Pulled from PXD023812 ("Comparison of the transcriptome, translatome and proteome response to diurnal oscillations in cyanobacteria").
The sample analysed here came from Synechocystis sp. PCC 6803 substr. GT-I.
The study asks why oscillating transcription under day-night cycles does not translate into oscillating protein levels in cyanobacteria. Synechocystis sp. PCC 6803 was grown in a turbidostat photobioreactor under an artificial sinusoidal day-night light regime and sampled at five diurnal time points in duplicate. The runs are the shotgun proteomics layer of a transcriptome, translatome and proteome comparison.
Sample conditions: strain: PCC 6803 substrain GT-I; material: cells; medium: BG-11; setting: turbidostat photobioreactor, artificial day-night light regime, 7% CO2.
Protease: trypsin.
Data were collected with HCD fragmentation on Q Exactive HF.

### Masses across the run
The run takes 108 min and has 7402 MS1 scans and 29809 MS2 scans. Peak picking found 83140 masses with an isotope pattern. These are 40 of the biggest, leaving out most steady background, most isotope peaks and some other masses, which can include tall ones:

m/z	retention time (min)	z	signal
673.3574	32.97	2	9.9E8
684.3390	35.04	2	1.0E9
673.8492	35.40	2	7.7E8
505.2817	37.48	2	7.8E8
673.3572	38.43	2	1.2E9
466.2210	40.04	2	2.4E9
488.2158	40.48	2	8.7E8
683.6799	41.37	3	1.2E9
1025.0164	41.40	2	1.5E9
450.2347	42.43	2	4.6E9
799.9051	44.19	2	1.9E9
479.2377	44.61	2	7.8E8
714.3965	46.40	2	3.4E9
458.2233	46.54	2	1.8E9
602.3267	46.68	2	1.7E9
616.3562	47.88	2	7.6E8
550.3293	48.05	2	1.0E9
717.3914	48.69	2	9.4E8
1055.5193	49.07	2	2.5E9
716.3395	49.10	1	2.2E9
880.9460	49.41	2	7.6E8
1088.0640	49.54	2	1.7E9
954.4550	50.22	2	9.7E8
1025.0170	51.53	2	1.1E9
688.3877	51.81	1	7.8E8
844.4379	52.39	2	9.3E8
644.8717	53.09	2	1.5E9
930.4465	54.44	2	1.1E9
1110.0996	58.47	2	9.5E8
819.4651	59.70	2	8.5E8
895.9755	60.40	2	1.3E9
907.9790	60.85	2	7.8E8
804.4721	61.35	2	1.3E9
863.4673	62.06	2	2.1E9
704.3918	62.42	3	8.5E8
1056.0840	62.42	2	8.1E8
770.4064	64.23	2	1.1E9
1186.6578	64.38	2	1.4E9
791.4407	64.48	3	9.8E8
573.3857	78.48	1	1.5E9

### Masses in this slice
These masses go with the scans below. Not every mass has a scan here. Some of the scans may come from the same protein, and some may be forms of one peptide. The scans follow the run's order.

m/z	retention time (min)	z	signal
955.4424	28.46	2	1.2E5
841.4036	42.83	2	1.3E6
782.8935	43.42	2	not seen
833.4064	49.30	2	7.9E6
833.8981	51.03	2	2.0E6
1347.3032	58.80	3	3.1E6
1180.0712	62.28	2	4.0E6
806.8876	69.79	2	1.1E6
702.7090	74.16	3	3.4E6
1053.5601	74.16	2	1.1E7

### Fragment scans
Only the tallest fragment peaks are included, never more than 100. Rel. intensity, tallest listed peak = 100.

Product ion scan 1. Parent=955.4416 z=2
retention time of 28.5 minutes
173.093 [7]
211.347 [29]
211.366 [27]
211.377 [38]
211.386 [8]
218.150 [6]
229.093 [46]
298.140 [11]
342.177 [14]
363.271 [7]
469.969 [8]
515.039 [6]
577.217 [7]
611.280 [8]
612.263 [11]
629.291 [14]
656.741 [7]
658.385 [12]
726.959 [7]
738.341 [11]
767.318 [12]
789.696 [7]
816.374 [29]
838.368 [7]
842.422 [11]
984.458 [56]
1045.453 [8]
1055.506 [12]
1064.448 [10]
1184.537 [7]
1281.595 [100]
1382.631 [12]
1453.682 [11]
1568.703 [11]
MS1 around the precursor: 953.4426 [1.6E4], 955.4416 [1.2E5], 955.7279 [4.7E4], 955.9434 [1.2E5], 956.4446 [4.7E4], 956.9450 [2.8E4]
Sequence: NNIDATPEAPAPEEQN(+0.98)AK
ID confidence: 0.85
Runners-up: NNIDATPEAPAPEEQ(+0.98)NAK (0.15)
The peaks do not settle the modification site.
From: Slr1920 protein (slr1920, P73122)
Matched peaks for the first candidate: 173.093 [internal AT] | 218.150 [y2] | 229.093 [b2] | 298.140 [internal PEA] | 342.177 [b3] | 611.280 [b6-H2O] | 612.263 [b6-NH3] | 629.291 [b6] | 816.374 [y7] | 838.368 [b8-NH3] | 984.458 [y9] | 1055.506 [y10] | 1184.537 [y11] | 1281.595 [y12] | 1382.631 [y13] | 1453.682 [y14] | 1568.703 [y15]

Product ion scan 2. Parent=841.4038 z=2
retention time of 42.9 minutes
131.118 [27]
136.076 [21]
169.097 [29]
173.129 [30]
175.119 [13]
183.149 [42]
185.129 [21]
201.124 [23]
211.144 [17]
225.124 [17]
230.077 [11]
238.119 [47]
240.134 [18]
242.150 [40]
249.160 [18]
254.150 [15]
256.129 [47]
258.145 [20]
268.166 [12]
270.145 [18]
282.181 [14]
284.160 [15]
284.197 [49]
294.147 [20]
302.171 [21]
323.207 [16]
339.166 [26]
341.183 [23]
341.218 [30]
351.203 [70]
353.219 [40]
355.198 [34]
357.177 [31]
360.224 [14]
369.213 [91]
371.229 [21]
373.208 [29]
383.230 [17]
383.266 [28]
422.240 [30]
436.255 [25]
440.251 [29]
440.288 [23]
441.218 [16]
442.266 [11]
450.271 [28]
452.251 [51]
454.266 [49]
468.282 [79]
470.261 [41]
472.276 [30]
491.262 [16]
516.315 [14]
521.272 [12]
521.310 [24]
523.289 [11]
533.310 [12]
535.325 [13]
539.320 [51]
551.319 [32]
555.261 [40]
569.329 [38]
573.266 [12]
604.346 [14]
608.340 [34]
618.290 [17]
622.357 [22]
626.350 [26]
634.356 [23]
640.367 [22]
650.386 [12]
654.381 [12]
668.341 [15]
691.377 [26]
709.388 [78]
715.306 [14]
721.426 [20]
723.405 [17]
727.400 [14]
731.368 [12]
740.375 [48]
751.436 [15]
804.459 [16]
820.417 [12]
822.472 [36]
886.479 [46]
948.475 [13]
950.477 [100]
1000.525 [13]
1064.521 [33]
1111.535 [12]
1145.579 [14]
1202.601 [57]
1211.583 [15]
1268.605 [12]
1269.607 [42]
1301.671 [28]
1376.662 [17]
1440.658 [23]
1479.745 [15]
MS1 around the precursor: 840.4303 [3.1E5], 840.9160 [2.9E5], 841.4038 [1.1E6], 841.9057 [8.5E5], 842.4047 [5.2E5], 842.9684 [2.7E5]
Sequence: LQDNFNPNAINFM(+15.99)K
ID confidence: 0.90
From: Probable glycogen synthase 2 (glgA2, P72623)
Matched peaks: 225.124 [b2-NH3] | 242.150 [b2] | 294.147 [y2] | 339.166 [b3-H2O] | 357.177 [b3] | 441.218 [y3] | 491.262 [y4-CH4SO] | 555.261 [y4] | 604.346 [y5-CH4SO] | 618.290 [b5] | 668.341 [y5] | 715.306 [b6-NH3] | 886.479 [y8-CH4SO] | 950.477 [y8] | 1000.525 [y9-CH4SO] | 1064.521 [y9] | 1211.583 [y10] | 1376.662 [y12-CH4SO] | 1440.658 [y12]

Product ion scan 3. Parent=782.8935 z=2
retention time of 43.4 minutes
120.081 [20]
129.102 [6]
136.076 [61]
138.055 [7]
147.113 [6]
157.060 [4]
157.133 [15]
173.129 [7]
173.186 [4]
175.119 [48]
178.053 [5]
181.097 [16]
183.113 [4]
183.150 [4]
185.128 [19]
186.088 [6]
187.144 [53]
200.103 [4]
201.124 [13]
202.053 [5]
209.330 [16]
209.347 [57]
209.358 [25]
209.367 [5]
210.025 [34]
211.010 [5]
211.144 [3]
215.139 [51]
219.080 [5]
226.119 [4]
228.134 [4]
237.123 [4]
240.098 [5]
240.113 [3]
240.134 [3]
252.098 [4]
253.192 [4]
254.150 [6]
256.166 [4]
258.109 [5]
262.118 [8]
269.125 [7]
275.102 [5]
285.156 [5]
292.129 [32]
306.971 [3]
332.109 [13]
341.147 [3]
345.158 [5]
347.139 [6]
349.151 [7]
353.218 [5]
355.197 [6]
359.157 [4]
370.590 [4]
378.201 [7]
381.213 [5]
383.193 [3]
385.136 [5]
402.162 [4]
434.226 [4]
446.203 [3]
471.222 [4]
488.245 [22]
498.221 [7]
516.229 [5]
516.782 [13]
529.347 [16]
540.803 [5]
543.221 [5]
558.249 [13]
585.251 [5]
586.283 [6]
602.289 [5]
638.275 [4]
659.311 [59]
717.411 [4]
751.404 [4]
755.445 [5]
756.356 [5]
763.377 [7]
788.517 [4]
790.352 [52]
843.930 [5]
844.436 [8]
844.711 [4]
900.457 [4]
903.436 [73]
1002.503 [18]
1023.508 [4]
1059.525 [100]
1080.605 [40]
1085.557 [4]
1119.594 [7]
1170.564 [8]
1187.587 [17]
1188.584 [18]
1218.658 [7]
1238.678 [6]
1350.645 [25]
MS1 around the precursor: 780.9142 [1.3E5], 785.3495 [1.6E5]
Sequence: TLYQGVLMGNPTDR
ID confidence: 0.99
From: Slr1431 protein (slr1431, P74540)
Matched peaks: 136.076 [imm. Y] | 175.119 [y1] | 186.088 [internal QG] | 187.144 [a2] | 215.139 [b2] | 269.125 [internal GNP] | 285.156 [internal QGV] | 292.129 [internal YQ] | 349.151 [internal YQG] | 378.201 [b3] | 471.222 [y4-NH3] | 488.245 [y4] | 602.289 [y5] | 659.311 [y6] | 790.352 [y7] | 903.436 [y8] | 1002.503 [y9] | 1059.525 [y10] | 1170.564 [y11-NH3] | 1187.587 [y11] | 1188.584 [y11 M+1] | 1350.645 [y12]

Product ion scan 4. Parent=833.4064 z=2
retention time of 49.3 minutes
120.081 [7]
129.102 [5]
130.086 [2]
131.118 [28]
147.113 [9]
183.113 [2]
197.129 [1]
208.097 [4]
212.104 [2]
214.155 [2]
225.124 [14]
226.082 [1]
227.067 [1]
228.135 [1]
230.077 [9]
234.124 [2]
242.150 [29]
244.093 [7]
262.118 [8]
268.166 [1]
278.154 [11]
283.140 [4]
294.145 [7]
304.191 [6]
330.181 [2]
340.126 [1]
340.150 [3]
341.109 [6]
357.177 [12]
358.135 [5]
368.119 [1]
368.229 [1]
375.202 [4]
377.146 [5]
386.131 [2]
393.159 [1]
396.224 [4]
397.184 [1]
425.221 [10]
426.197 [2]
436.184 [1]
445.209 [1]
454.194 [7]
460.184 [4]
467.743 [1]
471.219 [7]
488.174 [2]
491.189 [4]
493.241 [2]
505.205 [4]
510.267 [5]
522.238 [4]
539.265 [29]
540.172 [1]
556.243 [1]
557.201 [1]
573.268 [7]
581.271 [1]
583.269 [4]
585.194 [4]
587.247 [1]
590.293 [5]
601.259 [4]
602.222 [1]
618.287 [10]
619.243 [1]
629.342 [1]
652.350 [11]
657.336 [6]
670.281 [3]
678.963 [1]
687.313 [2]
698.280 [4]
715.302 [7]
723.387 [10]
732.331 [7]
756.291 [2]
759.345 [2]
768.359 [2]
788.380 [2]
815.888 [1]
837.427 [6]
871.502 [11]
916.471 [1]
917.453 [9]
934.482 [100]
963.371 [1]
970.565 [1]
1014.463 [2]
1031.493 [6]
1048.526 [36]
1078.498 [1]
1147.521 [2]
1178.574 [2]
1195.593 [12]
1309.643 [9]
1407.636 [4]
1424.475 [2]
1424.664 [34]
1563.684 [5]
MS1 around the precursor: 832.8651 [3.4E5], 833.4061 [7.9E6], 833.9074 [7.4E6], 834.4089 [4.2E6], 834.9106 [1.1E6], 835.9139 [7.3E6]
Against scan 2, the neutral mass is about 15.99 Da lighter. Shared peaks include scan 2's b2, b3 and b5. Moved by the same mass: scan 2's y2 to 278.154, y3 to 425.221, y4 to 539.265, y5 to 652.350, y8 to 934.482.
Sequence: LQDNFNPNAINFMK
ID confidence: 0.99
From: Probable glycogen synthase 2 (glgA2, P72623)
Matched peaks: 120.081 [imm. F] | 129.102 [y1-H2O] | 130.086 [y1-NH3] | 147.113 [y1] | 212.104 [internal NP] | 214.155 [a2] | 225.124 [b2-NH3] | 228.135 [internal IN] | 230.077 [internal DN] | 234.124 [internal NF-CO] | 242.150 [b2] | 244.093 [internal QD] | 262.118 [internal NF] | 278.154 [y2] | 283.140 [internal PNA] | 340.150 [b3-NH3] | 357.177 [b3] | 358.135 [internal QDN] | 375.202 [internal INF] | 377.146 [internal DNF] | 393.159 [internal NFM] | 396.224 [internal PNAI] | 397.184 [internal NPNA] | 425.221 [y3] | 454.194 [b4-NH3] | 467.743 [y8 2+] | 471.219 [b4] | 491.189 [internal DNFN] | 505.205 [internal QDNF] | 510.267 [internal PNAIN] | 522.238 [y4-NH3] | 539.265 [y4] | 590.293 [a5] | 601.259 [b5-NH3] | 618.287 [b5] | 652.350 [y5] | 657.336 [internal PNAINF] | 715.302 [b6-NH3] | 723.387 [y6] | 732.331 [b6] | 837.427 [y7] | 917.453 [y8-NH3] | 934.482 [y8] | 1014.463 [b9] | 1031.493 [y9-NH3] | 1048.526 [y9] | 1178.574 [y10-NH3] | 1195.593 [y10] | 1309.643 [y11] | 1407.636 [y12-NH3] | 1424.664 [y12]

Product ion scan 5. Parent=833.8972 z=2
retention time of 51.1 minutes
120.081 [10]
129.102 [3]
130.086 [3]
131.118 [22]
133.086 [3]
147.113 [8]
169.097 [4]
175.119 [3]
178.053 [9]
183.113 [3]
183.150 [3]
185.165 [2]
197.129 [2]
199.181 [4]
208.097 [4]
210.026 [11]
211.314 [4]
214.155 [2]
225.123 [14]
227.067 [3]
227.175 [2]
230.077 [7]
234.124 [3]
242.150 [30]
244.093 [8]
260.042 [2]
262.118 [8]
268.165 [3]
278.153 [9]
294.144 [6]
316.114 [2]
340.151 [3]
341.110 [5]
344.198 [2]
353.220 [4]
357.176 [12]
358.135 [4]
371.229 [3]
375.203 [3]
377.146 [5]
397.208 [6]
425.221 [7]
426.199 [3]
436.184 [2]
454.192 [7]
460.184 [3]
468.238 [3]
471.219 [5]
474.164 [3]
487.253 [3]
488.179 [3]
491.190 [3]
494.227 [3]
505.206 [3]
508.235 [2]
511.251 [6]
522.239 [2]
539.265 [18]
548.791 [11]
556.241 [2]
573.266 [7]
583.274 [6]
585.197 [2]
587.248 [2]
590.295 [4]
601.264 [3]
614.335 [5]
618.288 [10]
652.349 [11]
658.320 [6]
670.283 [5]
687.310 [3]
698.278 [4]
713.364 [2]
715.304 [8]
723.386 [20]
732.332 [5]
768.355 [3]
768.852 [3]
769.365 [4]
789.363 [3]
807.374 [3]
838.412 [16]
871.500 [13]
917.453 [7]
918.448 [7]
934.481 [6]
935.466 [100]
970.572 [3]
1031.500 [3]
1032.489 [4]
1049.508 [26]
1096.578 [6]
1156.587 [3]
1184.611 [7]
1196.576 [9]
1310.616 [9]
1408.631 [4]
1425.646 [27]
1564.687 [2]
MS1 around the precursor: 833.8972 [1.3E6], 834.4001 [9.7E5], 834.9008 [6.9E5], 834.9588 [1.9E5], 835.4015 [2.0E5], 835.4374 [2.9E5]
Relative to scan 4, this peptide measures about 0.98 Da heavier. Shared peaks include that scan's b5, b6, y1, y2, y3, y4, y5 and y6. Moved by the same mass, divided by the ion's charge: scan 4's y7 to 838.412, y8 to 935.466, y8 2+ to 468.238, y9 to 1049.508, y10 to 1196.576.
Sequence: LQDNFNPN(+0.98)AINFMK
ID confidence: 0.99
From: Probable glycogen synthase 2 (glgA2, P72623)
Matched peaks: 120.081 [imm. F] | 129.102 [y1-H2O] | 130.086 [y1-NH3] | 147.113 [y1] | 214.155 [a2] | 225.123 [b2-NH3] | 230.077 [internal DN] | 234.124 [internal NF-CO] | 242.150 [b2] | 244.093 [internal QD] | 262.118 [internal NF] | 278.153 [y2] | 340.151 [b3-NH3] | 357.176 [b3] | 358.135 [internal QDN] | 375.203 [internal INF] | 377.146 [internal DNF] | 397.208 [internal PN(+0.98)AI] | 425.221 [y3] | 454.192 [b4-NH3] | 468.238 [y8 2+] | 471.219 [b4] | 491.190 [internal DNFN] | 505.206 [internal QDNF] | 511.251 [internal PN(+0.98)AIN] | 522.239 [y4-NH3] | 539.265 [y4] | 590.295 [a5] | 601.264 [b5-NH3] | 618.288 [b5] | 652.349 [y5] | 658.320 [internal PN(+0.98)AINF] | 715.304 [b6-NH3] | 723.386 [y6] | 732.332 [b6] | 768.355 [y13-H2O 2+] | 768.852 [y13-H2O 2+ M+1] | 838.412 [y7] | 935.466 [y8] | 1032.489 [y9-NH3] | 1049.508 [y9] | 1196.576 [y10] | 1310.616 [y11] | 1408.631 [y12-NH3] | 1425.646 [y12]

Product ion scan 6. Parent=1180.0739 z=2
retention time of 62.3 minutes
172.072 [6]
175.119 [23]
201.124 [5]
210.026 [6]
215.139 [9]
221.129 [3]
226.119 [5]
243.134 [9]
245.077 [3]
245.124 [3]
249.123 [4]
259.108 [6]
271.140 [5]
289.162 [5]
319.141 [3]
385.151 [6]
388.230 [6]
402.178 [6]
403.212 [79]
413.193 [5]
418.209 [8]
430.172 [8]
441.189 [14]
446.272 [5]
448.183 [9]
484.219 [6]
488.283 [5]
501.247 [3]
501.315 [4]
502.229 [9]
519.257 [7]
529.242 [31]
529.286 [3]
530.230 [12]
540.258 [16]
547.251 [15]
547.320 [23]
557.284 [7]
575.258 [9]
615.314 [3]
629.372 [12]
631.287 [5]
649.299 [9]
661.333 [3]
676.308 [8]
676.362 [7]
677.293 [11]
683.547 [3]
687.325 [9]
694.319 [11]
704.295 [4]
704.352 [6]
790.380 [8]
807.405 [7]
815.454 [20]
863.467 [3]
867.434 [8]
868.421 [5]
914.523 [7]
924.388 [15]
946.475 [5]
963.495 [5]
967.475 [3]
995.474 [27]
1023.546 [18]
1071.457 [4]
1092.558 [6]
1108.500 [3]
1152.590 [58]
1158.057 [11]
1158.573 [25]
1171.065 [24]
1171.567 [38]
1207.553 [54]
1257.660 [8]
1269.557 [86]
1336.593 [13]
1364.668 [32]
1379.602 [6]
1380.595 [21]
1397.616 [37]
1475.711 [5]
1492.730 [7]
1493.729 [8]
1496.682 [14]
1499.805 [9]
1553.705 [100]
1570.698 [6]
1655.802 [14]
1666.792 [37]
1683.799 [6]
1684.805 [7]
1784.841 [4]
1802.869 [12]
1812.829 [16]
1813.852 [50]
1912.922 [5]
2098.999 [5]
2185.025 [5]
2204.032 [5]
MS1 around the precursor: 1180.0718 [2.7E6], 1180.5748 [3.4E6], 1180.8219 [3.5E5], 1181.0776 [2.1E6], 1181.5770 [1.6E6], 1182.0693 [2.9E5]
Sequence: RN(-17.03)GFVFYQPDEYALETALSR
ID confidence: 0.70
From: Probable glycogen synthase 2 (glgA2, P72623), if the peptide is right
Matched peaks: 175.119 [y1] | 245.124 [y2-NH3] | 441.189 [b4-NH3] | 446.272 [y4] | 529.286 [a5] | 540.258 [b5-NH3] | 547.320 [y5] | 557.284 [b5] | 676.362 [y6] | 687.325 [b6-NH3] | 704.352 [b6] | 967.475 [a8] | 995.474 [b8] | 1023.546 [y9] | 1152.590 [y10] | 1171.065 [parent-H2O 2+] | 1171.567 [parent-NH3 2+] | 1207.553 [b10] | 1336.593 [b11] | 1364.668 [y12] | 1475.711 [y13-NH3] | 1492.730 [y13] | 1493.729 [y13 M+1] | 1570.698 [b13] | 1655.802 [y14] | 1784.841 [y15-H2O] | 1802.869 [y15] | 1812.829 [b15] | 2185.025 [b19]

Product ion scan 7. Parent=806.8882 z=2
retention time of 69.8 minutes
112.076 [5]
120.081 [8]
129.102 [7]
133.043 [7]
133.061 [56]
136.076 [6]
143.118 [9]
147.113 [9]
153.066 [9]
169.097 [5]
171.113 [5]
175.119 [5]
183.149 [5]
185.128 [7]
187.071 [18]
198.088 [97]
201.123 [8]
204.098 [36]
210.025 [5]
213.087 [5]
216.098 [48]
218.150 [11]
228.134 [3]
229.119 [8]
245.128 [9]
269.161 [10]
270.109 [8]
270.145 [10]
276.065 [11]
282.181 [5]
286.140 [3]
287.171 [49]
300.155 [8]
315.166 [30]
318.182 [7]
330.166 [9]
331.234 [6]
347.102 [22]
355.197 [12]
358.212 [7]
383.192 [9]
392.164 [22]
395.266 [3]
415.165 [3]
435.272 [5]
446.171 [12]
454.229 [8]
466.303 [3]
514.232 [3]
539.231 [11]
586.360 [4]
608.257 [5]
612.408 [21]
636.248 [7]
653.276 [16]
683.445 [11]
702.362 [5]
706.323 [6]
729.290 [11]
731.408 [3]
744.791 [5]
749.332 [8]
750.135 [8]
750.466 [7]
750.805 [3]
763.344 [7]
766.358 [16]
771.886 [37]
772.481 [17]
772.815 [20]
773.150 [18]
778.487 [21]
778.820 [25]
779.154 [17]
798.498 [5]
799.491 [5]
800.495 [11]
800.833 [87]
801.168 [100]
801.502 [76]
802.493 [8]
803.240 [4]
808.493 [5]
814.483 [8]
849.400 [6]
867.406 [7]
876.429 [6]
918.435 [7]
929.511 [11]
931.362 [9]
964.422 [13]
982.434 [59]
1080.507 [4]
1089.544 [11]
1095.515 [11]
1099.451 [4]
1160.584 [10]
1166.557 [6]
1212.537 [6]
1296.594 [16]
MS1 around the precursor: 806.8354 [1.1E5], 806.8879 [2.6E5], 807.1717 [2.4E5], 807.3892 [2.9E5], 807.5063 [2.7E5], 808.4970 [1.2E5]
Sequence: GSAVPFM(+15.99)FNLTDLAN
ID confidence: 0.99
From: Prohibitin (phb, P72754)
Matched peaks: 120.081 [imm. F] | 133.061 [y1] | 187.071 [y2-NH3] | 198.088 [b3-H2O] | 204.098 [y2] | 216.098 [b3] | 287.171 [a4] | 300.155 [y3-NH3] | 315.166 [b4] | 330.166 [internal LTD] | 355.197 [internal SAVP] | 392.164 [internal PFM(+15.99)] | 539.231 [internal PFM(+15.99)F] | 653.276 [internal PFM(+15.99)FN] | 706.323 [b7] | 766.358 [internal PFM(+15.99)FNL] | 1296.594 [b12]

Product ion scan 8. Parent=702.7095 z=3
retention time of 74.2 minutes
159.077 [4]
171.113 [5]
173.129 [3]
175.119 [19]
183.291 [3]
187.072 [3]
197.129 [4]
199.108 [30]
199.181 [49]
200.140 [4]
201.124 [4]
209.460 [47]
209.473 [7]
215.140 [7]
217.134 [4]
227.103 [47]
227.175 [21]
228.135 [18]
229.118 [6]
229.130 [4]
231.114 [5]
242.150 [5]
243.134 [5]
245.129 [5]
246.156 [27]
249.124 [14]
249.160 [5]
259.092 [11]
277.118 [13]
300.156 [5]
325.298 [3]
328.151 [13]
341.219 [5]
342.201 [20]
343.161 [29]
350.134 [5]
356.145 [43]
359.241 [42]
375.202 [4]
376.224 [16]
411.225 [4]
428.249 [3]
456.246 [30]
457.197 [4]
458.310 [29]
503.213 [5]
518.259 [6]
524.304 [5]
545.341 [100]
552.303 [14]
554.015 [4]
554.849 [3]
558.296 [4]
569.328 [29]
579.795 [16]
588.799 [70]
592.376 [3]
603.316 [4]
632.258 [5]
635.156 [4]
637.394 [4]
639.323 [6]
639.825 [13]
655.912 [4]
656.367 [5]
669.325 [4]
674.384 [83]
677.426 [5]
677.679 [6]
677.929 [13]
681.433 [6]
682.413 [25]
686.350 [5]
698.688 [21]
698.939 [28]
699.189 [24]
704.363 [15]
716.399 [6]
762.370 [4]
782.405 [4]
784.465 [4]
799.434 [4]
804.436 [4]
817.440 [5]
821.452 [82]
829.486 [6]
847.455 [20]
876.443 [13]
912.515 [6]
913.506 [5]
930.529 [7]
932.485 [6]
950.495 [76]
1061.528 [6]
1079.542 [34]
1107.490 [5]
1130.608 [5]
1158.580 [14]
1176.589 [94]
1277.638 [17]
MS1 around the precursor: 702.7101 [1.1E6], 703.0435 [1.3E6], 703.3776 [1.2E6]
Sequence: LIDLNLFTPEEFESVIAR
ID confidence: 0.99
From: Sll0147 protein (sll0147, P74454)
Matched peaks: 171.113 [internal TP-CO] | 175.119 [y1] | 199.108 [internal TP] | 199.181 [a2] | 200.140 [internal LN-CO] | 201.124 [internal ID-CO] | 227.103 [internal PE] | 227.175 [b2] | 228.135 [internal LN] | 229.118 [internal ID] | 229.130 [y2-NH3] | 231.114 [internal FT-H2O] | 246.156 [y2] | 249.124 [internal FT] | 259.092 [internal EE] | 277.118 [internal EF] | 328.151 [internal TPE] | 341.219 [internal LNL] | 342.201 [b3] | 343.161 [internal DLN] | 356.145 [internal PEE] | 359.241 [y3] | 375.202 [internal NLF] | 456.246 [internal IDLN] | 457.197 [internal TPEE] | 458.310 [y4] | 503.213 [internal PEEF] | 545.341 [y5] | 552.303 [b5-NH3] | 569.328 [b5] | 579.795 [y10-H2O 2+] | 588.799 [y10 2+] | 632.258 [internal PEEFE] | 639.323 [y11 2+] | 656.367 [y6-H2O] | 674.384 [y6] | 682.413 [b6] | 821.452 [y7] | 829.486 [b7] | 912.515 [b8-H2O] | 913.506 [b8-NH3] | 930.529 [b8] | 932.485 [y8-H2O] | 950.495 [y8] | 1061.528 [y9-H2O] | 1079.542 [y9] | 1158.580 [y10-H2O] | 1176.589 [y10] | 1277.638 [y11]

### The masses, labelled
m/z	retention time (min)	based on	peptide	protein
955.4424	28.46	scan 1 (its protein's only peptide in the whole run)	NNIDATPEAPAPEEQN(+0.98)AK (site uncertain)	Slr1920 protein (P73122) (rests on one peptide)
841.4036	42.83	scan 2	LQDNFNPNAINFM(+15.99)K	glgA2
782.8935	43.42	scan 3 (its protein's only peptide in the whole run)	TLYQGVLMGNPTDR	Slr1431 protein (P74540) (rests on one peptide)
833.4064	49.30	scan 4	LQDNFNPNAINFMK	glgA2
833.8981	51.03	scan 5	LQDNFNPN(+0.98)AINFMK	glgA2
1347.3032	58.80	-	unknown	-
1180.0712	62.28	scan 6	RN(-17.03)GFVFYQPDEYALETALSR (uncertain)	glgA2, if the peptide is right
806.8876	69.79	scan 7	GSAVPFM(+15.99)FNLTDLAN	phb
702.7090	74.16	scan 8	LIDLNLFTPEEFESVIAR	Sll0147 protein (P74454)
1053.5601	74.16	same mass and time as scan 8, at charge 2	LIDLNLFTPEEFESVIAR	Sll0147 protein (P74454)